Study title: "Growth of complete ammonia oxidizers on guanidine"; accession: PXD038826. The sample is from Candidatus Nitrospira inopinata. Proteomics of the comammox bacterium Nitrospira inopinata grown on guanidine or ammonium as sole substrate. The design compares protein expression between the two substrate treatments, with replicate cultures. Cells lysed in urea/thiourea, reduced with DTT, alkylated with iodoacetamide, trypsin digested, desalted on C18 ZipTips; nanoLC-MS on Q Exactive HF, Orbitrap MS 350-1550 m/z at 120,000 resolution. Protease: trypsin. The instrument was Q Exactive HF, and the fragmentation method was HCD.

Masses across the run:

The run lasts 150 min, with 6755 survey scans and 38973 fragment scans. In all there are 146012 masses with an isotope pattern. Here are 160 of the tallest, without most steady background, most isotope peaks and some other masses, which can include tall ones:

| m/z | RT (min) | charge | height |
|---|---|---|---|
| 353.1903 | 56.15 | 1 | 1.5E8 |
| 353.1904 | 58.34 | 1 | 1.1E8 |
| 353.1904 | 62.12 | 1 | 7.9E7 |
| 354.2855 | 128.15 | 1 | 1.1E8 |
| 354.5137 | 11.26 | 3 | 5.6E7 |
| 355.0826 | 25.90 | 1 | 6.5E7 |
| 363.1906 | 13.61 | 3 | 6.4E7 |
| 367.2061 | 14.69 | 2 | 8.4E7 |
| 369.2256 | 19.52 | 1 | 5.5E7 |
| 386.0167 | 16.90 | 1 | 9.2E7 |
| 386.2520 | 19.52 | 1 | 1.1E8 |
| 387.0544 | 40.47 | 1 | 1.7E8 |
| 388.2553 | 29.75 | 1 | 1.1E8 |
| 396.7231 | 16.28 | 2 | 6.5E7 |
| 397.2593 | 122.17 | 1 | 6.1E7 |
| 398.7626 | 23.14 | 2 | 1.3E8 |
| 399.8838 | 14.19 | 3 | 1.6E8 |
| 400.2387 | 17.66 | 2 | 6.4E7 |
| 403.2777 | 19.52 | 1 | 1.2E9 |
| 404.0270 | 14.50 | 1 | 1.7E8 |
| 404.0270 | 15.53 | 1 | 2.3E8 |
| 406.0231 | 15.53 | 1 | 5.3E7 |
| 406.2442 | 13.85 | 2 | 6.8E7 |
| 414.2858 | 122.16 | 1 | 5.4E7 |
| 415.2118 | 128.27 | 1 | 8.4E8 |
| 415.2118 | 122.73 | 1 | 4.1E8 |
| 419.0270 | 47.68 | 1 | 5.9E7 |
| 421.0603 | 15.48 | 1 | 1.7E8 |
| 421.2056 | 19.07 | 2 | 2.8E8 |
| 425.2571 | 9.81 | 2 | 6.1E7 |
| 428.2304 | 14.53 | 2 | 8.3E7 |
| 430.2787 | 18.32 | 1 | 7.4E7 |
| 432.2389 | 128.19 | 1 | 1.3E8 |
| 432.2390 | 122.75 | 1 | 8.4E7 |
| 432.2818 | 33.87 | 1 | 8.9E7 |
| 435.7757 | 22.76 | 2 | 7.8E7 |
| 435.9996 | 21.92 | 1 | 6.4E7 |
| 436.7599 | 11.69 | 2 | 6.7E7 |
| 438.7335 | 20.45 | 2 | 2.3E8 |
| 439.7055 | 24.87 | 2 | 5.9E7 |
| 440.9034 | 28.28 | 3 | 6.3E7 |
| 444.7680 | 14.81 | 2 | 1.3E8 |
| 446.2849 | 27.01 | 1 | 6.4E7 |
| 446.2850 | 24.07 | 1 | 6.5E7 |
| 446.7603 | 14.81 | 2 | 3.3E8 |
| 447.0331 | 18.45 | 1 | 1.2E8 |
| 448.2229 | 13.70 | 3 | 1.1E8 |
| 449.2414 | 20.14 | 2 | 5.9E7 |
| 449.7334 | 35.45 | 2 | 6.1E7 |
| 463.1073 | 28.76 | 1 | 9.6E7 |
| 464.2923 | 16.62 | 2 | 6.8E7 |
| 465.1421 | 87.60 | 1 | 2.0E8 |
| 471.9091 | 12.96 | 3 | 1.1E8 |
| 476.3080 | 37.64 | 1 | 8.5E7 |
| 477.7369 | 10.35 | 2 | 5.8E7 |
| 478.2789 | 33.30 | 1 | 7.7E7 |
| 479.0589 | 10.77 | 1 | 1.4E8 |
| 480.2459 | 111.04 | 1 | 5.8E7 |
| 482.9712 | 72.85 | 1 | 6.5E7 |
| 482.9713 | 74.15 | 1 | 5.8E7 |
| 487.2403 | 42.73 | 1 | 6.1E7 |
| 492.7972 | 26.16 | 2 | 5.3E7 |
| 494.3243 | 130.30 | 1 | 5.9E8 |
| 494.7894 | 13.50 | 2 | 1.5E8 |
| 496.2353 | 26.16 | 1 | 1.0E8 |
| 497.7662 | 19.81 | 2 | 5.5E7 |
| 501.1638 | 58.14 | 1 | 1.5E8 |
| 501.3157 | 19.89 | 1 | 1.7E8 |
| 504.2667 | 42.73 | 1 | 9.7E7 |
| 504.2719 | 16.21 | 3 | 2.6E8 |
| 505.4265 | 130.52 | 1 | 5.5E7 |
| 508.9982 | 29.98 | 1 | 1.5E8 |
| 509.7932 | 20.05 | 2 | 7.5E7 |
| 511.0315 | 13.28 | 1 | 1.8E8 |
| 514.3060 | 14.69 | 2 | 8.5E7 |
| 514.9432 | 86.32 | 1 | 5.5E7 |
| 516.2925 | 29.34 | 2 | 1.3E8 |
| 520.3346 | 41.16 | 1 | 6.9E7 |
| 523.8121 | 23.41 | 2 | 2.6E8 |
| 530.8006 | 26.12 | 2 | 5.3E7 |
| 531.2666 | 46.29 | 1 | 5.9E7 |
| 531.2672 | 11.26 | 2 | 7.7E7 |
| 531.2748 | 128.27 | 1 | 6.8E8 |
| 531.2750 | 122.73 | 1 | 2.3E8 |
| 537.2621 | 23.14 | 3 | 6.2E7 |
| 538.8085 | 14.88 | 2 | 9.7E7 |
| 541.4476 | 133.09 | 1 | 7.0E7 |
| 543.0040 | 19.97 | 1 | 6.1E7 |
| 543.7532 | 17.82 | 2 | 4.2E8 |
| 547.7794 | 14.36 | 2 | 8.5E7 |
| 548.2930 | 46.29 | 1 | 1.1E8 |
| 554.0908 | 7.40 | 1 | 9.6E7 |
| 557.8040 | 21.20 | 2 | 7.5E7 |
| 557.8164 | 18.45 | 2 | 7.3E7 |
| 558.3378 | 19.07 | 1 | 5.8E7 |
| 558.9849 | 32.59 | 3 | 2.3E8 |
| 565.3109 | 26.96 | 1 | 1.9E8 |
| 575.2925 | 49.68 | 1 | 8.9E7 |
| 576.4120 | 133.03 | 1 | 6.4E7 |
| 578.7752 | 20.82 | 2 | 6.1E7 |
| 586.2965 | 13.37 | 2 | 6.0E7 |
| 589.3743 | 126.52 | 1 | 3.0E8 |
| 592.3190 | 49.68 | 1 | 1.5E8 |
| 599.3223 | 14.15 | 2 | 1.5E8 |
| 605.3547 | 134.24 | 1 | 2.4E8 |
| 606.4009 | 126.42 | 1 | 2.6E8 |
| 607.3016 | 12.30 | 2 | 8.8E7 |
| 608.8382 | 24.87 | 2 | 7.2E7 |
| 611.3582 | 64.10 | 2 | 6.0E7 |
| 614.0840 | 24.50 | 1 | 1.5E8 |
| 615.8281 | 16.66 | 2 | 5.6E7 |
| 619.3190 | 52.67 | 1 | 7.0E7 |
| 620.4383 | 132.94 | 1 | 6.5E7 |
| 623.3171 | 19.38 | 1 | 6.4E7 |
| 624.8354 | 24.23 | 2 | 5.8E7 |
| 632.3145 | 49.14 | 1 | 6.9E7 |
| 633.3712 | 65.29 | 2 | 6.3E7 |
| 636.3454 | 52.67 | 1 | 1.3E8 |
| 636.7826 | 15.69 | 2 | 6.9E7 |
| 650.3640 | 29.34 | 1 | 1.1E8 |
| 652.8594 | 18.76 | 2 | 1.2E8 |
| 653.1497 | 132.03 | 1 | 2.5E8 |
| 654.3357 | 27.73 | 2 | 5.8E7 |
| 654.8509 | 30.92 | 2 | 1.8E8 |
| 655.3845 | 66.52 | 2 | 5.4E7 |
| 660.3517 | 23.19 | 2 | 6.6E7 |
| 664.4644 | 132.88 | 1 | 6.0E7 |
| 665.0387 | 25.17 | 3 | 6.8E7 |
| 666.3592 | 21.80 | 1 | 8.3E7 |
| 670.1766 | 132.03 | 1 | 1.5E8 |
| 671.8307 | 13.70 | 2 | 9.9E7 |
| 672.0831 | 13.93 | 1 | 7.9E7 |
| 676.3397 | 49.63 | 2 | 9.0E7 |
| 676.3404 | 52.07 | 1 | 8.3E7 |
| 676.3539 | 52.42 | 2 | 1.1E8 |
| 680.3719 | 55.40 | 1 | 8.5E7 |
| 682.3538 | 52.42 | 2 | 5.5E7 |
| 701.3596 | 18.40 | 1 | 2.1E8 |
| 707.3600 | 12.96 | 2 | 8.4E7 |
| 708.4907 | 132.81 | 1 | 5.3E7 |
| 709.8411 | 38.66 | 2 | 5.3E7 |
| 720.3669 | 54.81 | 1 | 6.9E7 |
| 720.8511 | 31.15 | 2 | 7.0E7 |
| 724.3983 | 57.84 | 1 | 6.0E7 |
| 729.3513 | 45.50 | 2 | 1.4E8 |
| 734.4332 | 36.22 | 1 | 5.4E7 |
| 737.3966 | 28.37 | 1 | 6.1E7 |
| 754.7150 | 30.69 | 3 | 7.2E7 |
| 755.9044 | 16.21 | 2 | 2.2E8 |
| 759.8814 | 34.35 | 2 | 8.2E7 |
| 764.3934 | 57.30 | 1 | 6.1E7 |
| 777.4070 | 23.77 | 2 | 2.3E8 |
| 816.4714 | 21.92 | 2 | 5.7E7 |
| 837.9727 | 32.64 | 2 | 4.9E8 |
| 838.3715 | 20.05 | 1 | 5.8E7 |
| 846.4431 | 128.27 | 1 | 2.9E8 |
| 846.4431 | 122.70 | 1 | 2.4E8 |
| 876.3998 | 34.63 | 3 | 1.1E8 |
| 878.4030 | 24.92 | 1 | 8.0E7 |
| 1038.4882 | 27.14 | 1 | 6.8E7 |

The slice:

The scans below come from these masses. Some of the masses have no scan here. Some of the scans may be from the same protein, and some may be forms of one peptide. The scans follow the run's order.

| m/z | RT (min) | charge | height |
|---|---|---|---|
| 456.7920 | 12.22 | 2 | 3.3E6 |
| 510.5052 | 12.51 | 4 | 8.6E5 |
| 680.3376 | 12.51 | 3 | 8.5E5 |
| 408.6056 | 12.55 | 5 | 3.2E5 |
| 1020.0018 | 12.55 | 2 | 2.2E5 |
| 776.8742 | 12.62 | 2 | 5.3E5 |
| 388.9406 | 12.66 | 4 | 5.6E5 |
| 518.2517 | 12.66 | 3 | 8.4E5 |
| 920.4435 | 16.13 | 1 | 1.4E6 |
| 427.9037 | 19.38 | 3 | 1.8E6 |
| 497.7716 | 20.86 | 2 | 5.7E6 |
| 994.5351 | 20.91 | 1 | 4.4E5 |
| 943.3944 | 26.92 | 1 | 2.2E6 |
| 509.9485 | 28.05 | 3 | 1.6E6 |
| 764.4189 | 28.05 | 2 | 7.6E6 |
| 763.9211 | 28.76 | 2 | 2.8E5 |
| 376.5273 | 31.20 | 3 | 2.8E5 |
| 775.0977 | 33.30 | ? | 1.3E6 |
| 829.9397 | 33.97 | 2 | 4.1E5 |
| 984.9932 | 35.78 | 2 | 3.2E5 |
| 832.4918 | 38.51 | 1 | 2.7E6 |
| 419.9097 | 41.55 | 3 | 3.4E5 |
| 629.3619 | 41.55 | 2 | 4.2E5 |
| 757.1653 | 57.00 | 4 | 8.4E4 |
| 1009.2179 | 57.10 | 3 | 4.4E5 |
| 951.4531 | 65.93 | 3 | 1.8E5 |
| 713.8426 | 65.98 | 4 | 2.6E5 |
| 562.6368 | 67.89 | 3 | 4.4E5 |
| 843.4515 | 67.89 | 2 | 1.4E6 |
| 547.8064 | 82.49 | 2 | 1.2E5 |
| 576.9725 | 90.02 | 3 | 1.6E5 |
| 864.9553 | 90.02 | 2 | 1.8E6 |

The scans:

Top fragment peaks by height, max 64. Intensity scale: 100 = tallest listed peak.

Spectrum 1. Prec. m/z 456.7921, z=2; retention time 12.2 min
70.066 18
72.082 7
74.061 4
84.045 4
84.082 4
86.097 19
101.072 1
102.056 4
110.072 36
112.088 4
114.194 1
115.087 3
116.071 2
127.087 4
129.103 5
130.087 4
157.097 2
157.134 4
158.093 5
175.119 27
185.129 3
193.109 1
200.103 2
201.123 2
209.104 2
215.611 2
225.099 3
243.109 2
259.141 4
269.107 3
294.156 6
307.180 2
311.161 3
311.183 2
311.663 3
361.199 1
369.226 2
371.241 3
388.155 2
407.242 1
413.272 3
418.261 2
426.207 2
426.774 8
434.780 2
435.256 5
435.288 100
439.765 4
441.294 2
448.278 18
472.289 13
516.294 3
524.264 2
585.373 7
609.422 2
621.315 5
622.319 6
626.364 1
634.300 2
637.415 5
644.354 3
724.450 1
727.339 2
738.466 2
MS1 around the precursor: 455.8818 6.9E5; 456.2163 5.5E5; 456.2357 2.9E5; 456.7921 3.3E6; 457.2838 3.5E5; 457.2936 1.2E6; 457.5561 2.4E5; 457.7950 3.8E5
Likeliest peptide: K(carb)RLPVTR - 85%
From: IrrE N-terminal-like domain-containing protein (NITINOP_0890, A0A0S4KRA8, Candidatus Nitrospira)
Fragment assignments: 70.066 -> P immonium; 72.082 -> V immonium; 74.061 -> T immonium; 86.097 -> L/I immonium; 112.088 -> R-17 immonium; 158.093 -> y1-17; 175.119 -> y1; 259.141 -> y2-17; 311.183 -> b2-17; 371.241 -> y6^2; 441.294 -> b3; 448.278 -> precursor-17^2; 472.289 -> y4; 585.373 -> y5; 609.422 -> a5; 637.415 -> b5; 724.450 -> y6-17; 738.466 -> b6

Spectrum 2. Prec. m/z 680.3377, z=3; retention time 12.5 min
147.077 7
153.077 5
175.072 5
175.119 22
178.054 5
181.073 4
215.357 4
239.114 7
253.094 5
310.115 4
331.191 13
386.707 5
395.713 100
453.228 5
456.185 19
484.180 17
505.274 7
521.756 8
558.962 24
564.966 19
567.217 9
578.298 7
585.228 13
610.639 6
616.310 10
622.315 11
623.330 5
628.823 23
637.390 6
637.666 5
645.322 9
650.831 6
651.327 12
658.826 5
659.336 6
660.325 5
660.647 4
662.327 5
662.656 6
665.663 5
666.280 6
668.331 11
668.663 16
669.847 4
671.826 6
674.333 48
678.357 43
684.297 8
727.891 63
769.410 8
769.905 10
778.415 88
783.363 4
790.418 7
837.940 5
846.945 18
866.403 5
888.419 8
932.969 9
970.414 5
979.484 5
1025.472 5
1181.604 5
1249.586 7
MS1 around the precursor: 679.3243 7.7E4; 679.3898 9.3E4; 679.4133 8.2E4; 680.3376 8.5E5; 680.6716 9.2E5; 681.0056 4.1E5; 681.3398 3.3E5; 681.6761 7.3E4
Likeliest peptide: SSGDHTVVTLHDERAGTTR - 99%
From: Putative Peptidase U62, TldE-like (NITINOP_0808, A0A0S4KN55, Candidatus Nitrospira)
Fragment assignments: 147.077 -> a2; 175.072 -> b2; 175.119 -> y1; 239.114 -> HT internal; 253.094 -> DH internal; 310.115 -> GDH internal; 331.191 -> y6^2; 386.707 -> y7-18^2; 395.713 -> y7^2; 453.228 -> y8^2; 456.185 -> a5; 484.180 -> b5; 505.274 -> y5; 521.756 -> y9^2; 567.217 -> b6-18; 578.298 -> y10^2; 585.228 -> b6; 622.315 -> y17^3; 628.823 -> y11^2; 651.327 -> y18^3; 666.280 -> b7-18; 669.847 -> y12-17^2; 674.333 -> precursor-18^3; 678.357 -> y12^2; 684.297 -> b7; 727.891 -> y13^2; 769.410 -> y14-18^2; 769.905 -> y14-17^2; 778.415 -> y14^2; 783.363 -> b8; 790.418 -> y7; 837.940 -> y15-18^2; 846.945 -> y15^2; 866.403 -> b9-18; 888.419 -> y8-17; 932.969 -> y17^2; 979.484 -> b10-18; 1025.472 -> y9-17; 1249.586 -> b12

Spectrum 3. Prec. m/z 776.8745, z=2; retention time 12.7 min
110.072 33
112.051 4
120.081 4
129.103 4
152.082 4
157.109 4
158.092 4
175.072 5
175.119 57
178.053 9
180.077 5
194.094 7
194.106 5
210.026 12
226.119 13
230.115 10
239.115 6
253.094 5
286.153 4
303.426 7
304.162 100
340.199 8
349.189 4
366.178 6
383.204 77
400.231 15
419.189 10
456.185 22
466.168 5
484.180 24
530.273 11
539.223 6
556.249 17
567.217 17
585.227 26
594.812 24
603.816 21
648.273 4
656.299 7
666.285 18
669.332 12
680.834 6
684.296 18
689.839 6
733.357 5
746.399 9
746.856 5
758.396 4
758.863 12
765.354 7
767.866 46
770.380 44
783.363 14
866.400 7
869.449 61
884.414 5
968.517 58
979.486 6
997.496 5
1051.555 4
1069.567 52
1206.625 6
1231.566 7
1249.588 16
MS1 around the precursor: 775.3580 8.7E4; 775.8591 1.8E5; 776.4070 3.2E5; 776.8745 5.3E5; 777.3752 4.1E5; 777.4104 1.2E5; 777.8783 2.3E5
Compared with scan 2, the neutral mass is about 486.26 Da lighter. Recurring here: scan 2's b2, b5, b6, b7, b8, b12 and y1. Shifted by that mass, divided by the ion's charge: that scan's y7 to 304.162 (y2 here), y15^2 to 603.816 (y10^2 here), y17^2 to 689.839 (y12^2 here).
Likeliest peptide: SSGDHTVVTLHDER - 99%
From: Putative Peptidase U62, TldE-like (NITINOP_0808, A0A0S4KN55, Candidatus Nitrospira)
Fragment assignments: 110.072 -> H immonium; 157.109 -> y1-18; 158.092 -> y1-17; 175.072 -> b2; 175.119 -> y1; 239.115 -> HT internal; 253.094 -> DH internal; 286.153 -> y2-18; 304.162 -> y2; 366.178 -> LHD internal; 419.189 -> y3; 456.185 -> a5; 466.168 -> b5-18; 484.180 -> b5; 539.223 -> y4-17; 556.249 -> y4; 567.217 -> b6-18; 585.227 -> b6; 594.812 -> y10-18^2; 603.816 -> y10^2; 656.299 -> a7; 666.285 -> b7-18; 669.332 -> y5; 680.834 -> y12-18^2; 684.296 -> b7; 689.839 -> y12^2; 733.357 -> y13^2; 765.354 -> b8-18; 767.866 -> precursor-18^2; 770.380 -> y6; 783.363 -> b8; 866.400 -> b9-18; 869.449 -> y7; 884.414 -> b9; 968.517 -> y8; 979.486 -> b10-18; 997.496 -> b10; 1051.555 -> y9-18; 1069.567 -> y9; 1206.625 -> y10; 1231.566 -> b12-18; 1249.588 -> b12

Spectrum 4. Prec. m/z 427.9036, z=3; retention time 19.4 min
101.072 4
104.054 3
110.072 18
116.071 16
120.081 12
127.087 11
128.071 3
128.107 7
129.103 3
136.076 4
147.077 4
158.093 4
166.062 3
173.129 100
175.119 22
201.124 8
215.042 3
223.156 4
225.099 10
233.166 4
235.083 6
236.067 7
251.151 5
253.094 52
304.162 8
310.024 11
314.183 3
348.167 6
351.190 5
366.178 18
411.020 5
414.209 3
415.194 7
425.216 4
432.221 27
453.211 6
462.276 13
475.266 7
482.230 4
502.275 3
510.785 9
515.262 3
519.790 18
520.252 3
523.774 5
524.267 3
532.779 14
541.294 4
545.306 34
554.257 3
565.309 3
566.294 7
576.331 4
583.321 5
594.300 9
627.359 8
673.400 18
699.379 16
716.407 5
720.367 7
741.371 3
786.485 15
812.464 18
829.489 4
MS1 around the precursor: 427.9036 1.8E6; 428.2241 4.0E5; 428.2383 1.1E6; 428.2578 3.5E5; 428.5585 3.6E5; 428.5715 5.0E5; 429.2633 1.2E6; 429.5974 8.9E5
Likeliest peptide: SIDHLK(carb)IQER - 75%; else (carb)-SIDHLKIQER - 15%
From: Putative Peptidase U62, TldE-like (NITINOP_0808, A0A0S4KN55, Candidatus Nitrospira)
Fragment assignments (first sequence): 101.072 -> Q immonium; 110.072 -> H immonium; 158.093 -> y1-17; 173.129 -> a2; 175.119 -> y1; 201.124 -> b2; 223.156 -> HL-28 internal; 225.099 -> DH-28 internal; 251.151 -> HL internal; 253.094 -> DH internal; 304.162 -> y2; 366.178 -> IDH internal; 414.209 -> y3-18; 415.194 -> y3-17; 425.216 -> a4; 432.221 -> y3; 453.211 -> b4; 475.266 -> y7-17^2; 532.779 -> y8-17^2; 541.294 -> y8^2; 545.306 -> y4; 566.294 -> b5; 699.379 -> y5-17; 716.407 -> y5; 720.367 -> b6-17; 812.464 -> y6-17; 829.489 -> y6

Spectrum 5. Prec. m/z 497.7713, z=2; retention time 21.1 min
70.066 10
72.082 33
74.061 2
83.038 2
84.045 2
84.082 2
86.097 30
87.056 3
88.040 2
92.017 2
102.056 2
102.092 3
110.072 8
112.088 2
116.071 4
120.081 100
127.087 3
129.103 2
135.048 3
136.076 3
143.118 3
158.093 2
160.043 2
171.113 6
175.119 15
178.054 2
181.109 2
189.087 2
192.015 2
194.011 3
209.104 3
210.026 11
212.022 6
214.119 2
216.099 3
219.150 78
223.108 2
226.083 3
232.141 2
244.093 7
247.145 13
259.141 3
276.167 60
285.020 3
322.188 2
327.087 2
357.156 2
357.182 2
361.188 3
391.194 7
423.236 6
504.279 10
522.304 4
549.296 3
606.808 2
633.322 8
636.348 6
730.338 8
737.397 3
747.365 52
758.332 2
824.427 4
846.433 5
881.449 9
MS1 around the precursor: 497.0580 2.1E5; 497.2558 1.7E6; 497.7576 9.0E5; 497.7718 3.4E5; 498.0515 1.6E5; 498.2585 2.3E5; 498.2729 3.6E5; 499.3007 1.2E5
Likeliest peptide: LGSTNVTFR - 99%
From: Putative Ubiquinone/menaquinone biosynthesis methyltransferase UbiE (NITINOP_1526, A0A0S4KR78, Candidatus Nitrospira)
Fragment assignments: 72.082 -> V immonium; 74.061 -> T immonium; 86.097 -> L/I immonium; 87.056 -> N immonium; 112.088 -> R-17 immonium; 120.081 -> F immonium; 143.118 -> a2; 158.093 -> y1-17; 171.113 -> b2; 175.119 -> y1; 322.188 -> y2; 423.236 -> y3; 522.304 -> y4; 636.348 -> y5; 737.397 -> y6; 824.427 -> y7; 881.449 -> y8
Probably mixed in: FVNELDTR (2+, m/z 497.26): 247.145 -> b2; 276.167 -> y2; 361.188 -> b3; 391.194 -> y3; 504.279 -> y4; 633.322 -> y5; 747.365 -> y6; 846.433 -> y7

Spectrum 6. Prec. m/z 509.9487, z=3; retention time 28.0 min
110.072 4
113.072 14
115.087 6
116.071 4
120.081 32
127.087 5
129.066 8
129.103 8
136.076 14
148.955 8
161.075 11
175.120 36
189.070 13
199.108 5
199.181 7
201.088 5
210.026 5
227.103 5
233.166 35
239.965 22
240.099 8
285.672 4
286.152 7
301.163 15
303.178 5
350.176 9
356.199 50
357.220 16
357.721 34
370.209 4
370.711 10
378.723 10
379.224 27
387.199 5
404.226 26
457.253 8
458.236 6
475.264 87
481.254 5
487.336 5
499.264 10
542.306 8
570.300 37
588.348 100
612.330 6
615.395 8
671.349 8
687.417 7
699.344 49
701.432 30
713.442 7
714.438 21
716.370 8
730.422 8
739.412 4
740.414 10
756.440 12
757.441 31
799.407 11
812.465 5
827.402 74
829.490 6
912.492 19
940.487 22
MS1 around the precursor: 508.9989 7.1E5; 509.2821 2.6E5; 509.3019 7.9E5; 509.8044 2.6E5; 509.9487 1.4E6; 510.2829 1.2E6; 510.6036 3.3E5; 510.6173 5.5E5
Likeliest peptide: (carb)-TRPTAEQIIATQR - 85%
From: Putative Ubiquinone/menaquinone biosynthesis methyltransferase UbiE (NITINOP_1526, A0A0S4KR78, Candidatus Nitrospira)
Fragment assignments: 175.120 -> y1; 199.108 -> PT internal; 201.088 -> AE internal; 285.672 -> y5-18^2; 286.152 -> y2-17; 301.163 -> b2; 303.178 -> y2; 350.176 -> b6^2; 387.199 -> y3-17; 404.226 -> y3; 457.253 -> y4-18; 458.236 -> y4-17; 475.264 -> y4; 481.254 -> b4-18; 499.264 -> b4; 542.306 -> a5; 570.300 -> b5; 588.348 -> y5; 671.349 -> a6; 699.344 -> b6; 701.432 -> y6; 799.407 -> a7; 812.465 -> y7-17; 827.402 -> b7; 829.490 -> y7; 912.492 -> a8; 940.487 -> b8

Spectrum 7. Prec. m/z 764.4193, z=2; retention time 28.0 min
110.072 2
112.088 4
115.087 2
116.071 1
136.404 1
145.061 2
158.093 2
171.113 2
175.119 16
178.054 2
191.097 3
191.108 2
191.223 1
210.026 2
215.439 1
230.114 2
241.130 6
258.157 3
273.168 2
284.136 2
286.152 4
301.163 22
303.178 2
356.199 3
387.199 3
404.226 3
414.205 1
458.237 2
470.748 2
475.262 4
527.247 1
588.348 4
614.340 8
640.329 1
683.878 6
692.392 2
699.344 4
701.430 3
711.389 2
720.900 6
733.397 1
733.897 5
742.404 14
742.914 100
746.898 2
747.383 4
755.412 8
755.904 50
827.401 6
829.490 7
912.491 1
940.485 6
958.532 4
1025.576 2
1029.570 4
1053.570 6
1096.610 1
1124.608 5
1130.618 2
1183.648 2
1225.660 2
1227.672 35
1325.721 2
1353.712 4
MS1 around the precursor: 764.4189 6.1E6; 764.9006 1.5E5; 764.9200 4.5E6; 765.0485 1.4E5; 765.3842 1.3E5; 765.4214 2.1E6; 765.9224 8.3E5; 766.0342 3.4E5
The same neutral mass as scan 6, in a different charge state and at about the same time. Shared peaks include that scan's b8, y1, y2, y3, y4, y5, y6 and y7.
Likeliest peptide: (carb)-TRPTAEQIIATQR - 85%
From: Putative Ubiquinone/menaquinone biosynthesis methyltransferase UbiE (NITINOP_1526, A0A0S4KR78, Candidatus Nitrospira)
Fragment assignments: 112.088 -> R-17 immonium; 145.061 -> b1; 158.093 -> y1-17; 175.119 -> y1; 230.114 -> TQ internal; 273.168 -> a2; 284.136 -> b2-17; 286.152 -> y2-17; 301.163 -> b2; 303.178 -> y2; 387.199 -> y3-17; 404.226 -> y3; 414.205 -> b7^2; 458.237 -> y4-17; 470.748 -> b8^2; 475.262 -> y4; 527.247 -> PTAEQ internal; 588.348 -> y5; 614.340 -> y11^2; 640.329 -> PTAEQI internal; 683.878 -> y12-17^2; 692.392 -> y12^2; 699.344 -> b6; 701.430 -> y6; 755.412 -> precursor-18^2; 755.904 -> precursor-17^2; 827.401 -> b7; 829.490 -> y7; 912.491 -> a8; 940.485 -> b8; 958.532 -> y8; 1025.576 -> a9; 1029.570 -> y9; 1053.570 -> b9; 1096.610 -> a10; 1124.608 -> b10; 1130.618 -> y10; 1225.660 -> b11; 1227.672 -> y11; 1325.721 -> a12; 1353.712 -> b12

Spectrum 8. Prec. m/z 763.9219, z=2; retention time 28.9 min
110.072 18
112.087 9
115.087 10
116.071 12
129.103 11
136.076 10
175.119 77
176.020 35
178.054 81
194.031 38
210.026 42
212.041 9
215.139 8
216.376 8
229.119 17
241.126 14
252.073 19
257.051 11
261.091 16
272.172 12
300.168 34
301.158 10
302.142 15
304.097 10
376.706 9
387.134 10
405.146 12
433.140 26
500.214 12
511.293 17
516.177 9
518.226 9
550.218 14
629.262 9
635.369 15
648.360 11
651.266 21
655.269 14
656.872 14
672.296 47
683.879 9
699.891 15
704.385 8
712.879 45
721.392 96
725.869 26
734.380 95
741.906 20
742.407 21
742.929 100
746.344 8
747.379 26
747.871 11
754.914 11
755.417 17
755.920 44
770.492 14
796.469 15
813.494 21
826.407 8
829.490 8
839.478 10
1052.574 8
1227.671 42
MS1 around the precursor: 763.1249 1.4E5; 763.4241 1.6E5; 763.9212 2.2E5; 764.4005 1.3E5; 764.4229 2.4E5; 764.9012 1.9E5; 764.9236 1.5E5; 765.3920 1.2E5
Compared with scan 7, the neutral mass is about 0.99 Da lighter. Recurring here: scan 7's y1, y7 and y11. Shifted by that mass: that scan's b2 to 300.168, b7 to 826.407, b9 to 1052.574.
Likeliest peptide: (ac)-TRPTAEQIIATQR - 90%
From: Putative Ubiquinone/menaquinone biosynthesis methyltransferase UbiE (NITINOP_1526, A0A0S4KR78, Candidatus Nitrospira)
Fragment assignments: 112.087 -> R-17 immonium; 116.071 -> a1; 175.119 -> y1; 272.172 -> a2; 300.168 -> b2; 683.879 -> y12-17^2; 754.914 -> precursor-18^2; 755.417 -> precursor-18^2 13C; 826.407 -> b7; 829.490 -> y7; 1052.574 -> b9; 1227.671 -> y11

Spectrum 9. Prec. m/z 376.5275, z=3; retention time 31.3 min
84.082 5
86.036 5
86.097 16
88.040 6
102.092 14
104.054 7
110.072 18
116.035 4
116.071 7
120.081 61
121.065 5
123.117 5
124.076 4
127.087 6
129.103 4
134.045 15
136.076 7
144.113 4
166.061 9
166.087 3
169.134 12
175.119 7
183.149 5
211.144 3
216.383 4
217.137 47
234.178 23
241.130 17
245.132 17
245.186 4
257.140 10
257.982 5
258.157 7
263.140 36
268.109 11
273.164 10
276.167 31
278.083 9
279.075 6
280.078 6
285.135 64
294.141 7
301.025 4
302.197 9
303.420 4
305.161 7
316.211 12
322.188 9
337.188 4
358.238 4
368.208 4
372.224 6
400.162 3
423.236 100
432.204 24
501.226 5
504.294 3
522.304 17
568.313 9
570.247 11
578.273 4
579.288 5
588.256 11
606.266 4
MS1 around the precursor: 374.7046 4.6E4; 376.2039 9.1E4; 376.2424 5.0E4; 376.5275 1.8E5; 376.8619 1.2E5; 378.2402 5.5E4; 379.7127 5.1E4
Likeliest peptide: FHFSSVTRF - 99%
From: Putative Peptidase U62, TldE-like (NITINOP_0808, A0A0S4KN55, Candidatus Nitrospira)
Fragment assignments: 110.072 -> H immonium; 120.081 -> F immonium; 166.087 -> y1; 257.140 -> a2; 258.157 -> TR internal; 285.135 -> b2; 305.161 -> y2-17; 322.188 -> y2; 423.236 -> y3; 432.204 -> b3; 501.226 -> b4-18; 504.294 -> y4-18; 522.304 -> y4; 578.273 -> a5; 588.256 -> b5-18; 606.266 -> b5

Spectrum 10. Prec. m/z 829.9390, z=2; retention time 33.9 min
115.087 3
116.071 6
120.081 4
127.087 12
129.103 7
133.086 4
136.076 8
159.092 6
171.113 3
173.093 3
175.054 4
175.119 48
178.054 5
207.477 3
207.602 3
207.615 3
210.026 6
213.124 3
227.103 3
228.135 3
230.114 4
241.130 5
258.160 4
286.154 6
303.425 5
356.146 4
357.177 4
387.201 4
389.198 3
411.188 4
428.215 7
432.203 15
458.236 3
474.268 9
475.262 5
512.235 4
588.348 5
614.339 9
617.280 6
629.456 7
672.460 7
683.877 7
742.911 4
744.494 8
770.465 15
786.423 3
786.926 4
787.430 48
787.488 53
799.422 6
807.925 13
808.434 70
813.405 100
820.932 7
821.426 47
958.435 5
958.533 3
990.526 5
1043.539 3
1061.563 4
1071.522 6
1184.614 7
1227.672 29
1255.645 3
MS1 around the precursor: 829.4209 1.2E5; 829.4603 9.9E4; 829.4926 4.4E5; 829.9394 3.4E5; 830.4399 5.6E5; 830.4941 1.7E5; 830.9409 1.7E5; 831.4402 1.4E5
Relative to scan 6, this peptide measures about 131.04 Da heavier. Shared peaks include that scan's y1, y4 and y5. Moved by the same mass: that scan's b2 to 432.203 (b3 here), b7 to 958.435 (b8 here), b8 to 1071.522 (b9 here).
Likeliest peptide: (carb)-MTRPTAEQIIATQR - 75%
From: Putative Ubiquinone/menaquinone biosynthesis methyltransferase UbiE (NITINOP_1526, A0A0S4KR78, Candidatus Nitrospira), if the peptide is right
Fragment assignments: 175.054 -> b1; 175.119 -> y1; 286.154 -> y2-17; 387.201 -> y3-17; 432.203 -> b3; 458.236 -> y4-17; 475.262 -> y4; 512.235 -> b4-17; 588.348 -> y5; 614.339 -> y11^2; 683.877 -> y12-17^2; 742.911 -> y13^2; 820.932 -> precursor-18^2; 821.426 -> precursor-17^2; 958.435 -> b8; 958.533 -> y8; 1043.539 -> a9; 1071.522 -> b9; 1184.614 -> b10; 1227.672 -> y11; 1255.645 -> b11

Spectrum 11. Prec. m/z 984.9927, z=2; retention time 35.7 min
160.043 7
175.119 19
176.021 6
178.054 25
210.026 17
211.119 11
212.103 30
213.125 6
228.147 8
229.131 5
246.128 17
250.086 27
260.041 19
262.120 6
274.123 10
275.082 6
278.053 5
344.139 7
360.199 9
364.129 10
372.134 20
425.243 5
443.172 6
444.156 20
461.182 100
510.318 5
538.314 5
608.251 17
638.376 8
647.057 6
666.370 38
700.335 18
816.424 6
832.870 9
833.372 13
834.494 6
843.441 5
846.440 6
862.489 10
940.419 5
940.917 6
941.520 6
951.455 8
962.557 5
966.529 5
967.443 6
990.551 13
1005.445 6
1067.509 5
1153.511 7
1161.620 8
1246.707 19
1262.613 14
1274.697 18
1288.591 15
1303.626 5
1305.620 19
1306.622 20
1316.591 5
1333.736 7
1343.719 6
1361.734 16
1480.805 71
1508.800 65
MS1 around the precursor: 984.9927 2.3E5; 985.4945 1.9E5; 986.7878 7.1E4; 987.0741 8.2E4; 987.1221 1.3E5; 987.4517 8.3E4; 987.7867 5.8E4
Likeliest peptide: ARPNVQPVQGGGISFPNC(cam)A - 99%
From: Threonine--tRNA ligase (thrS, A0A0S4KV23, Candidatus Nitrospira)
Fragment assignments: 211.119 -> b2-17; 212.103 -> PN internal; 228.147 -> b2; 250.086 -> y2; 275.082 -> NC(cam) internal; 364.129 -> y3; 372.134 -> PNC(cam) internal; 443.172 -> y4-18; 444.156 -> y4-17; 461.182 -> y4; 510.318 -> a5; 538.314 -> b5; 608.251 -> y5; 638.376 -> a6; 666.370 -> b6; 834.494 -> a8; 862.489 -> b8; 962.557 -> a9; 990.551 -> b9; 1161.620 -> b12; 1246.707 -> a13; 1274.697 -> b13; 1303.626 -> y13; 1333.736 -> a14; 1343.719 -> b14-18; 1361.734 -> b14; 1480.805 -> a15; 1508.800 -> b15

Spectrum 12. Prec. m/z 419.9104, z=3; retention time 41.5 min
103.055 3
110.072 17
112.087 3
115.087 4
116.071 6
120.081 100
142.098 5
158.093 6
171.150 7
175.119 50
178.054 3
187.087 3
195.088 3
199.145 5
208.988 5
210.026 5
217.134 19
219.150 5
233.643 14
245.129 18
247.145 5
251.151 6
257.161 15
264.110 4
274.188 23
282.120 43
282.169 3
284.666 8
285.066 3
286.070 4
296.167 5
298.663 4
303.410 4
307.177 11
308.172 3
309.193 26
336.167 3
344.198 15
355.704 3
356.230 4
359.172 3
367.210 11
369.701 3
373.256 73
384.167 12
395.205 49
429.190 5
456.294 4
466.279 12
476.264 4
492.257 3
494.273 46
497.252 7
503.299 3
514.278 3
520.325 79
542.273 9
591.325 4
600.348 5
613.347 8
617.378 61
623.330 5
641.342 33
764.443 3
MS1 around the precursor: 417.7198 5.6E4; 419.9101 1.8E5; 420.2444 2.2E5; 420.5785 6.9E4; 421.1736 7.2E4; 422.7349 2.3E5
Likeliest peptide: SGHLVFPFVVR - 99%
From: Putative Ubiquinone/menaquinone biosynthesis methyltransferase UbiE (NITINOP_1526, A0A0S4KR78, Candidatus Nitrospira)
Fragment assignments: 110.072 -> H immonium; 112.087 -> R-17 immonium; 120.081 -> F immonium; 158.093 -> y1-17; 171.150 -> VV-28 internal; 175.119 -> y1; 195.088 -> GH internal; 199.145 -> VV internal; 217.134 -> FP-28 internal; 219.150 -> VF-28 internal; 245.129 -> FP internal; 247.145 -> VF internal; 251.151 -> HL internal; 257.161 -> y2-17; 264.110 -> b3-18; 274.188 -> y2; 282.120 -> b3; 308.172 -> GHL internal; 309.193 -> y5^2; 344.198 -> VFP internal; 356.230 -> y3-17; 367.210 -> a4; 369.701 -> b7^2; 373.256 -> y3; 395.205 -> b4; 466.279 -> a5; 476.264 -> b5-18; 494.273 -> b5; 503.299 -> y4-17; 520.325 -> y4; 600.348 -> y5-17; 613.347 -> a6; 617.378 -> y5; 623.330 -> b6-18; 641.342 -> b6; 764.443 -> y6

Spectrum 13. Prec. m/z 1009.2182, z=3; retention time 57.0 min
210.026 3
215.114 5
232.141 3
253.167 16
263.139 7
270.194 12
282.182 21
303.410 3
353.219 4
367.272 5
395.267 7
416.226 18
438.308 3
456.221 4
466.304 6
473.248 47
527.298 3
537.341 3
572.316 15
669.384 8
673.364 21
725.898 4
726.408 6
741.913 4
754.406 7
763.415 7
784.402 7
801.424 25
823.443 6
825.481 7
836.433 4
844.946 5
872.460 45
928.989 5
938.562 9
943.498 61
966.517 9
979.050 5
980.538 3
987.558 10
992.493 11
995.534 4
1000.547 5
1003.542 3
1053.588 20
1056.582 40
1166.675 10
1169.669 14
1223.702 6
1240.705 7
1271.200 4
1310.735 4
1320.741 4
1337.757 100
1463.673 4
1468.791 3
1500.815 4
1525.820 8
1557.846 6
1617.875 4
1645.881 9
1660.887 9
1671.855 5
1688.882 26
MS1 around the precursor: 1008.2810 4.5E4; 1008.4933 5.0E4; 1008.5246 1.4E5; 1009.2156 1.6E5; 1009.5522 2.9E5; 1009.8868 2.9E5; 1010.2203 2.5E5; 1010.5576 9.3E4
Likeliest peptide: LRPGMK(carb)VLDLGSGTGYPALLAAQTVGPSGR - 90%
From: Putative Ubiquinone/menaquinone biosynthesis methyltransferase UbiE (NITINOP_1526, A0A0S4KR78, Candidatus Nitrospira)
Fragment assignments: 215.114 -> y2-17; 232.141 -> y2; 253.167 -> b2-17; 270.194 -> b2; 282.182 -> PAL internal; 395.267 -> PALL internal; 416.226 -> y4; 456.221 -> y5-17; 466.304 -> PALLA internal; 473.248 -> y5; 527.298 -> b9^2; 537.341 -> PALLAA internal; 572.316 -> y6; 669.384 -> y14^2; 673.364 -> y7; 725.898 -> b14-18^2; 726.408 -> b6; 741.913 -> y15-18^2; 754.406 -> b15-18^2; 763.415 -> b15^2; 784.402 -> y8-17; 801.424 -> y8; 825.481 -> b7; 836.433 -> b16-17^2; 844.946 -> b16^2; 872.460 -> y9; 928.989 -> b18^2; 938.562 -> b8; 943.498 -> y10; 1003.542 -> precursor-17^3; 1053.588 -> b9; 1056.582 -> y11; 1166.675 -> b10; 1169.669 -> y12; 1223.702 -> b11; 1240.705 -> y13; 1310.735 -> b12; 1320.741 -> y14-17; 1337.757 -> y14; 1468.791 -> b14; 1500.815 -> y15; 1525.820 -> b15; 1557.846 -> y16; 1660.887 -> a16; 1671.855 -> b16-17; 1688.882 -> b16

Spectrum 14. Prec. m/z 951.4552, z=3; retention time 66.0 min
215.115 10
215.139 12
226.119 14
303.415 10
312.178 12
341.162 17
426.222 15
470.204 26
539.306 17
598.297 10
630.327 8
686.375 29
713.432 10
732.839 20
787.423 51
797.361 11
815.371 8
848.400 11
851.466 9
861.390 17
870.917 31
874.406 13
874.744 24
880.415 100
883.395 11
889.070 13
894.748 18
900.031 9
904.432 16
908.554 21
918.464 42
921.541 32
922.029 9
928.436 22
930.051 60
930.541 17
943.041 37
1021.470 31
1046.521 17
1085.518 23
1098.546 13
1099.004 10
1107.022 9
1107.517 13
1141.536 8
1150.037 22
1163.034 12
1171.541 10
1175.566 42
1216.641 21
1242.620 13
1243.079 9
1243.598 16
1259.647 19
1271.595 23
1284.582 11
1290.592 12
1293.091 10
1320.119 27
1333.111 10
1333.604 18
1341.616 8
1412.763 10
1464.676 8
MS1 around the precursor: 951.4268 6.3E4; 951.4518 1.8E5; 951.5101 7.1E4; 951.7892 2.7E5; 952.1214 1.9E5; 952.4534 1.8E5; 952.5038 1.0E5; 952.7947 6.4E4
Likeliest peptide: (carb)-VAPGWEKWDRFFDEQMTFLNHR - 75%; else VAPGWEK(carb)WDRFFDEQMTFLNHR - 10%
From: Putative Ubiquinone/menaquinone biosynthesis methyltransferase UbiE (NITINOP_1526, A0A0S4KR78, Candidatus Nitrospira)
Fragment assignments (first sequence): 226.119 -> APG internal; 312.178 -> y2; 341.162 -> PGW internal; 426.222 -> y3; 470.204 -> PGWE internal; 539.306 -> y4; 598.297 -> PGWEK internal; 686.375 -> y5; 787.423 -> y6; 870.917 -> y13^2; 880.415 -> y20^3; 918.464 -> y7; 928.436 -> y14^2; 1021.470 -> y15^2; 1046.521 -> y8; 1085.518 -> y16^2; 1141.536 -> y17-17^2; 1150.037 -> y17^2; 1175.566 -> y9; 1243.079 -> y18^2; 1271.595 -> y19^2; 1290.592 -> y10; 1320.119 -> y20^2

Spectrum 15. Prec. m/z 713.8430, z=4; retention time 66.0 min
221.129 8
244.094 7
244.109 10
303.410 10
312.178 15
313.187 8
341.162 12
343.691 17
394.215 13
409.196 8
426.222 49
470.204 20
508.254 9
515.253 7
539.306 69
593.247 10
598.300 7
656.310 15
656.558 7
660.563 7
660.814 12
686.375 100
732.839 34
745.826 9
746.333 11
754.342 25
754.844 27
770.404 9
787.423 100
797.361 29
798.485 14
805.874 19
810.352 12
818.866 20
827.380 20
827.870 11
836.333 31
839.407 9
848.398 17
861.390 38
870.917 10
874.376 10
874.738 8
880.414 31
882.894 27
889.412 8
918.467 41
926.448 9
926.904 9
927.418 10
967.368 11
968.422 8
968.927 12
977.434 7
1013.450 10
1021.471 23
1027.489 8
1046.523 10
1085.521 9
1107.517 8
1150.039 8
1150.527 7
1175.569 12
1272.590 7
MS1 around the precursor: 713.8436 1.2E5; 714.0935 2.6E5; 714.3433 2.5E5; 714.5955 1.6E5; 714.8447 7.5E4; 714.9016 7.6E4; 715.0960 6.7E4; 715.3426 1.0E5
Likeliest peptide: unknown

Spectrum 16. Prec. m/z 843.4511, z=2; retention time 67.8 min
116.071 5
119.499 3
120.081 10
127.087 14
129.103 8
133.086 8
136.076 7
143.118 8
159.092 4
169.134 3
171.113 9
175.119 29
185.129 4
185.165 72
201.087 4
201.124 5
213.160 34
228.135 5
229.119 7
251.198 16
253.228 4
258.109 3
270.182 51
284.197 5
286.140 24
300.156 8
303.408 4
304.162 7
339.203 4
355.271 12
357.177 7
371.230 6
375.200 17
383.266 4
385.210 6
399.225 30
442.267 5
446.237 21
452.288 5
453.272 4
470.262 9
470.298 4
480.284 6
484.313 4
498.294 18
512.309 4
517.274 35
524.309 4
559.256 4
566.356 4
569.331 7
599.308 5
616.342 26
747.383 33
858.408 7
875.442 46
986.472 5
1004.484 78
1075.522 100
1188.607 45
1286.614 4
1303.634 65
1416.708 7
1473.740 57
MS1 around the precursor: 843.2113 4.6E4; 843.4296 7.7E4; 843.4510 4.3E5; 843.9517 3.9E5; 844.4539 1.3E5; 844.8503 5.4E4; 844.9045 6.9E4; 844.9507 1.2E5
Likeliest peptide: VIGLDLAEQMVAAAER - 99%
From: Putative Ubiquinone/menaquinone biosynthesis methyltransferase UbiE (NITINOP_1526, A0A0S4KR78, Candidatus Nitrospira)
Fragment assignments: 143.118 -> IG-28 internal; 171.113 -> IG internal; 175.119 -> y1; 185.129 -> LA internal; 185.165 -> a2; 201.087 -> AE internal; 201.124 -> LD-28 internal; 213.160 -> b2; 229.119 -> LD internal; 258.109 -> EQ internal; 270.182 -> b3; 284.197 -> IGL internal; 286.140 -> GLD internal; 300.156 -> DLA internal; 304.162 -> y2; 355.271 -> a4; 375.200 -> y3; 383.266 -> b4; 399.225 -> IGLD internal; 446.237 -> y4; 470.298 -> a5; 480.284 -> b5-18; 498.294 -> b5; 517.274 -> y5; 616.342 -> y6; 747.383 -> y7; 858.408 -> y8-17; 875.442 -> y8; 986.472 -> y9-18; 1004.484 -> y9; 1075.522 -> y10; 1188.607 -> y11; 1286.614 -> y12-17; 1303.634 -> y12; 1416.708 -> y13; 1473.740 -> y14

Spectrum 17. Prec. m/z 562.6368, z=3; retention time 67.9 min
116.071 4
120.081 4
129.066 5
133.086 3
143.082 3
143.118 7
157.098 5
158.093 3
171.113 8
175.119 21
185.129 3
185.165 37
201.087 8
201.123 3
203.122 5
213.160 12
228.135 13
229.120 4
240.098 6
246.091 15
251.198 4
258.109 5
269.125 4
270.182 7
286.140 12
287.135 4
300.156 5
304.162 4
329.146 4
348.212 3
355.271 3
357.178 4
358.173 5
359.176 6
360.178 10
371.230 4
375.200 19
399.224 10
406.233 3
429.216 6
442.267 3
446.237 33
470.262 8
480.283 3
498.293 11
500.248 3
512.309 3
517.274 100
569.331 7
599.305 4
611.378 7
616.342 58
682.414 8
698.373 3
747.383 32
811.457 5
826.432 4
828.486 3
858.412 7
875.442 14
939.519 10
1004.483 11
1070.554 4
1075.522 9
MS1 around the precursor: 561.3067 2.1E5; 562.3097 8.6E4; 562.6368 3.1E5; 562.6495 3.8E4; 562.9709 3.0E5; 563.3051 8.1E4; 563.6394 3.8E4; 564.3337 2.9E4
The same neutral mass as scan 16, in a different charge state and at about the same time. Recurring here: scan 16's y3, y4, y5, y6, y7, y8, y9 and y10.
Likeliest peptide: VIGLDLAEQMVAAAER - 99%
From: Putative Ubiquinone/menaquinone biosynthesis methyltransferase UbiE (NITINOP_1526, A0A0S4KR78, Candidatus Nitrospira)
Fragment assignments: 143.082 -> AA internal; 143.118 -> IG-28 internal; 158.093 -> y1-17; 171.113 -> IG internal; 175.119 -> y1; 185.129 -> LA internal; 185.165 -> a2; 201.087 -> AE internal; 201.123 -> LD-28 internal; 213.160 -> b2; 229.120 -> LD internal; 240.098 -> EQ-18 internal; 258.109 -> EQ internal; 270.182 -> b3; 286.140 -> GLD internal; 287.135 -> y2-17; 300.156 -> DLA internal; 304.162 -> y2; 329.146 -> AEQ internal; 358.173 -> y3-17; 359.176 -> QMV internal; 375.200 -> y3; 399.224 -> IGLD internal; 446.237 -> y4; 480.283 -> b5-18; 498.293 -> b5; 500.248 -> y5-17; 517.274 -> y5; 611.378 -> b6; 616.342 -> y6; 682.414 -> b7; 747.383 -> y7; 811.457 -> b8; 858.412 -> y8-17; 875.442 -> y8; 939.519 -> b9; 1004.483 -> y9; 1070.554 -> b10; 1075.522 -> y10

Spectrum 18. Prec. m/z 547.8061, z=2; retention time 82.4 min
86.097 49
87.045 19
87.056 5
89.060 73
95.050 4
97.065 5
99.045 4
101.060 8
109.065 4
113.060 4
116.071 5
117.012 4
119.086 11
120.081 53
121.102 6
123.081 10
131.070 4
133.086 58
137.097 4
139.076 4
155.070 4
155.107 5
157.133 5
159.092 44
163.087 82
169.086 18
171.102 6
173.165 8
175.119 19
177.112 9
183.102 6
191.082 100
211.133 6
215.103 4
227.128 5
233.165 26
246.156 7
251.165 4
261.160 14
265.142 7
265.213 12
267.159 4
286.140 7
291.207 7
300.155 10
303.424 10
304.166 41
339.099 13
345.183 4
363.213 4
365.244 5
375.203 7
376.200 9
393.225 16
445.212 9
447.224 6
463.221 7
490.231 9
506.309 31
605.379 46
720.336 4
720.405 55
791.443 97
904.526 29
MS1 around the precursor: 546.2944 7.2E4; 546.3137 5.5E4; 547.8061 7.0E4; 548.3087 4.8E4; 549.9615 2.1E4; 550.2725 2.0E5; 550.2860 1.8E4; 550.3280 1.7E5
Likeliest peptide: (carb)-FLADVIFAR - 90%
From: Putative Peptidase U62, TldE-like (NITINOP_0808, A0A0S4KN55, Candidatus Nitrospira)
Fragment assignments: 86.097 -> L/I immonium; 120.081 -> F immonium; 163.087 -> a1; 175.119 -> y1; 191.082 -> b1; 215.103 -> DV internal; 233.165 -> IF-28 internal; 246.156 -> y2; 261.160 -> IF internal; 286.140 -> ADV internal; 300.155 -> LAD internal; 304.166 -> b2; 375.203 -> b3; 376.200 -> y3-17; 393.225 -> y3; 490.231 -> b4; 506.309 -> y4; 605.379 -> y5; 720.405 -> y6; 791.443 -> y7; 904.526 -> y8

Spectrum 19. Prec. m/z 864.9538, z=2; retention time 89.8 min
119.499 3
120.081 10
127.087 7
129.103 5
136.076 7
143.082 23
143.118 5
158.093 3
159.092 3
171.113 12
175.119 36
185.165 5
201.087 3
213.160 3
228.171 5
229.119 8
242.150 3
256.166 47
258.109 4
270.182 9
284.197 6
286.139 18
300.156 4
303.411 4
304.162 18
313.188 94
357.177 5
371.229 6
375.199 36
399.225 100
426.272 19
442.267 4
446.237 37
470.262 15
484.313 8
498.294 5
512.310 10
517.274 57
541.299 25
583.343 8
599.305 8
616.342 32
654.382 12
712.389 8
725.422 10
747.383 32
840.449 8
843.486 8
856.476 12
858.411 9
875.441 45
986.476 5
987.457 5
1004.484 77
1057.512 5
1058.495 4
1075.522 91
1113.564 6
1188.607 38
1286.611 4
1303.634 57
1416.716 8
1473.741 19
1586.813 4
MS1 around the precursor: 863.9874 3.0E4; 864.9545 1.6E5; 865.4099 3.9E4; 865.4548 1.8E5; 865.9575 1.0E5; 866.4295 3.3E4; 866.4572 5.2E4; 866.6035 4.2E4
Relative to scan 17, this peptide measures about 43.00 Da heavier. Shared peaks include that scan's y3, y4, y5, y6, y7, y8, y9 and y10. Moved by the same mass: scan 17's b2 to 256.166, b3 to 313.188, b5 to 541.299, b6 to 654.382, b7 to 725.422.
Likeliest peptide: (carb)-VIGLDLAEQMVAAAER - 90%
From: Putative Ubiquinone/menaquinone biosynthesis methyltransferase UbiE (NITINOP_1526, A0A0S4KR78, Candidatus Nitrospira)
Fragment assignments: 143.082 -> b1; 143.118 -> IG-28 internal; 158.093 -> y1-17; 171.113 -> IG internal; 175.119 -> y1; 201.087 -> AE internal; 228.171 -> a2; 229.119 -> LD internal; 242.150 -> VAA internal; 256.166 -> b2; 258.109 -> EQ internal; 284.197 -> IGL internal; 286.139 -> GLD internal; 300.156 -> DLA internal; 304.162 -> y2; 313.188 -> b3; 375.199 -> y3; 399.225 -> IGLD internal; 426.272 -> b4; 446.237 -> y4; 517.274 -> y5; 541.299 -> b5; 616.342 -> y6; 654.382 -> b6; 725.422 -> b7; 747.383 -> y7; 858.411 -> y8-17; 875.441 -> y8; 986.476 -> y9-18; 987.457 -> y9-17; 1004.484 -> y9; 1057.512 -> y10-18; 1058.495 -> y10-17; 1075.522 -> y10; 1113.564 -> b10; 1188.607 -> y11; 1286.611 -> y12-17; 1303.634 -> y12; 1416.716 -> y13; 1473.741 -> y14; 1586.813 -> y15

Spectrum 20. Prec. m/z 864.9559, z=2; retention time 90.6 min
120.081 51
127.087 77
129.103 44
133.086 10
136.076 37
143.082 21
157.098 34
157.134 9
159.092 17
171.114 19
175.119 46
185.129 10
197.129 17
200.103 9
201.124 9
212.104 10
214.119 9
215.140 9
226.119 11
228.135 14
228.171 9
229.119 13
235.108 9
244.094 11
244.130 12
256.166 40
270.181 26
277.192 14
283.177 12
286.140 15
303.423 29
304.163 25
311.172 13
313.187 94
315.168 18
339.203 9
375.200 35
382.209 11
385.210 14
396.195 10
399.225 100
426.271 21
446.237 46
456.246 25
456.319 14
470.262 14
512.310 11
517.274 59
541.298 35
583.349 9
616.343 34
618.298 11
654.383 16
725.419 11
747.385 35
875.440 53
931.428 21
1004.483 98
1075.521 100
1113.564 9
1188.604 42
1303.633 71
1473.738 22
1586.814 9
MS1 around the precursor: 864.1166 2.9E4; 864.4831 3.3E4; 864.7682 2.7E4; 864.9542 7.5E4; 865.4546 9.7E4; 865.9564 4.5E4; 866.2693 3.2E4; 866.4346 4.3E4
The same precursor as scan 19. Recurring here: that scan's y7, y8, y9, y10, y11, y12, y14 and y15.
Likeliest peptide: (carb)-VIGLDLAEQMVAAAER - 85%
From: Putative Ubiquinone/menaquinone biosynthesis methyltransferase UbiE (NITINOP_1526, A0A0S4KR78, Candidatus Nitrospira)
Fragment assignments: 143.082 -> b1; 157.134 -> LA-28 internal; 171.114 -> IG internal; 175.119 -> y1; 185.129 -> LA internal; 201.124 -> LD-28 internal; 214.119 -> AAA internal; 228.171 -> a2; 229.119 -> LD internal; 256.166 -> b2; 286.140 -> GLD internal; 304.163 -> y2; 313.187 -> b3; 375.200 -> y3; 399.225 -> IGLD internal; 426.271 -> b4; 446.237 -> y4; 517.274 -> y5; 541.298 -> b5; 616.343 -> y6; 654.383 -> b6; 725.419 -> b7; 747.385 -> y7; 875.440 -> y8; 1004.483 -> y9; 1075.521 -> y10; 1113.564 -> b10; 1188.604 -> y11; 1303.633 -> y12; 1473.738 -> y14; 1586.814 -> y15

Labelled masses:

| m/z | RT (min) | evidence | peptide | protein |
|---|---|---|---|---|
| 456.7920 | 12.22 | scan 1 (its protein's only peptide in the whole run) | K(carb)RLPVTR | IrrE N-terminal-like domain-containing protein (A0A0S4KRA8) (rests on one peptide) |
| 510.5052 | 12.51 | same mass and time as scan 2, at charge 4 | SSGDHTVVTLHDERAGTTR | Putative Peptidase U62, TldE-like (A0A0S4KN55) |
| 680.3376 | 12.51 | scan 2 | SSGDHTVVTLHDERAGTTR | Putative Peptidase U62, TldE-like (A0A0S4KN55) |
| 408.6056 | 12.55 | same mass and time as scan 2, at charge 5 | SSGDHTVVTLHDERAGTTR | Putative Peptidase U62, TldE-like (A0A0S4KN55) |
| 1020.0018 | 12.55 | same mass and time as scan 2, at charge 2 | SSGDHTVVTLHDERAGTTR | Putative Peptidase U62, TldE-like (A0A0S4KN55) |
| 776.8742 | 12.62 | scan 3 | SSGDHTVVTLHDER | Putative Peptidase U62, TldE-like (A0A0S4KN55) |
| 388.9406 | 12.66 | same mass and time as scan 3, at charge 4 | SSGDHTVVTLHDER | Putative Peptidase U62, TldE-like (A0A0S4KN55) |
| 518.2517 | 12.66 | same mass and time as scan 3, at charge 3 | SSGDHTVVTLHDER | Putative Peptidase U62, TldE-like (A0A0S4KN55) |
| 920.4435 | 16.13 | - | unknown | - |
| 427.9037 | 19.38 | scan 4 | SIDHLK(carb)IQER (site uncertain) | Putative Peptidase U62, TldE-like (A0A0S4KN55) |
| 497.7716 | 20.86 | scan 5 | LGSTNVTFR | Putative Ubiquinone/menaquinone biosynthesis methyltransferase UbiE (A0A0S4KR78) |
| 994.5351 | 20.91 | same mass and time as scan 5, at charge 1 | LGSTNVTFR | Putative Ubiquinone/menaquinone biosynthesis methyltransferase UbiE (A0A0S4KR78) |
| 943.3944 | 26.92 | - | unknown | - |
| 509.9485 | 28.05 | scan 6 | (carb)-TRPTAEQIIATQR | Putative Ubiquinone/menaquinone biosynthesis methyltransferase UbiE (A0A0S4KR78) |
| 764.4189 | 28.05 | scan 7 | (carb)-TRPTAEQIIATQR | Putative Ubiquinone/menaquinone biosynthesis methyltransferase UbiE (A0A0S4KR78) |
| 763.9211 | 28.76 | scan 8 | (ac)-TRPTAEQIIATQR | Putative Ubiquinone/menaquinone biosynthesis methyltransferase UbiE (A0A0S4KR78) |
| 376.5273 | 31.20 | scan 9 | FHFSSVTRF | Putative Peptidase U62, TldE-like (A0A0S4KN55) |
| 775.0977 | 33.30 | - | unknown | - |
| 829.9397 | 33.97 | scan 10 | (carb)-MTRPTAEQIIATQR (uncertain) | Putative Ubiquinone/menaquinone biosynthesis methyltransferase UbiE (A0A0S4KR78), if the peptide is right |
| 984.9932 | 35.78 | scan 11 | ARPNVQPVQGGGISFPNC(cam)A | thrS |
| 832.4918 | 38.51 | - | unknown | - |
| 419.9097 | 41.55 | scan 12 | SGHLVFPFVVR | Putative Ubiquinone/menaquinone biosynthesis methyltransferase UbiE (A0A0S4KR78) |
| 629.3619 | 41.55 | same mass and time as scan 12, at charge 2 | SGHLVFPFVVR | Putative Ubiquinone/menaquinone biosynthesis methyltransferase UbiE (A0A0S4KR78) |
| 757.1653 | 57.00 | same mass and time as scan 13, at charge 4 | LRPGMK(carb)VLDLGSGTGYPALLAAQTVGPSGR | Putative Ubiquinone/menaquinone biosynthesis methyltransferase UbiE (A0A0S4KR78) |
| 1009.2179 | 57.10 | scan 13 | LRPGMK(carb)VLDLGSGTGYPALLAAQTVGPSGR | Putative Ubiquinone/menaquinone biosynthesis methyltransferase UbiE (A0A0S4KR78) |
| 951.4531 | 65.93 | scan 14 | (carb)-VAPGWEKWDRFFDEQMTFLNHR (site uncertain) | Putative Ubiquinone/menaquinone biosynthesis methyltransferase UbiE (A0A0S4KR78) |
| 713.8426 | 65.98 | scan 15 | unknown | - |
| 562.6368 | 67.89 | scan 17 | VIGLDLAEQMVAAAER | Putative Ubiquinone/menaquinone biosynthesis methyltransferase UbiE (A0A0S4KR78) |
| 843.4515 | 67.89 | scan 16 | VIGLDLAEQMVAAAER | Putative Ubiquinone/menaquinone biosynthesis methyltransferase UbiE (A0A0S4KR78) |
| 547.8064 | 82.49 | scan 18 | (carb)-FLADVIFAR | Putative Peptidase U62, TldE-like (A0A0S4KN55) |
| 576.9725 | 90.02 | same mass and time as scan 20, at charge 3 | (carb)-VIGLDLAEQMVAAAER | Putative Ubiquinone/menaquinone biosynthesis methyltransferase UbiE (A0A0S4KR78) |
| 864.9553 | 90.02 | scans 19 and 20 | (carb)-VIGLDLAEQMVAAAER | Putative Ubiquinone/menaquinone biosynthesis methyltransferase UbiE (A0A0S4KR78) |

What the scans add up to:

- Scans 2, 3, 4, 9 and 18: 5 peptides of Putative Peptidase U62, TldE-like (NITINOP_0808, A0A0S4KN55, Candidatus Nitrospira). These scans cover residues 20-47, 204-213 and 442-450 of its 450 residues.
- Scans 5, 6, 7, 8, 12, 13, 14, 16, 17, 19 and 20: 6 peptides of Putative Ubiquinone/menaquinone biosynthesis methyltransferase UbiE (NITINOP_1526, A0A0S4KR78, Candidatus Nitrospira). These scans cover residues 2-14, 20-41, 48-93, 98-106 and 267-277 of its 285 residues. Scan 10 may belong here too.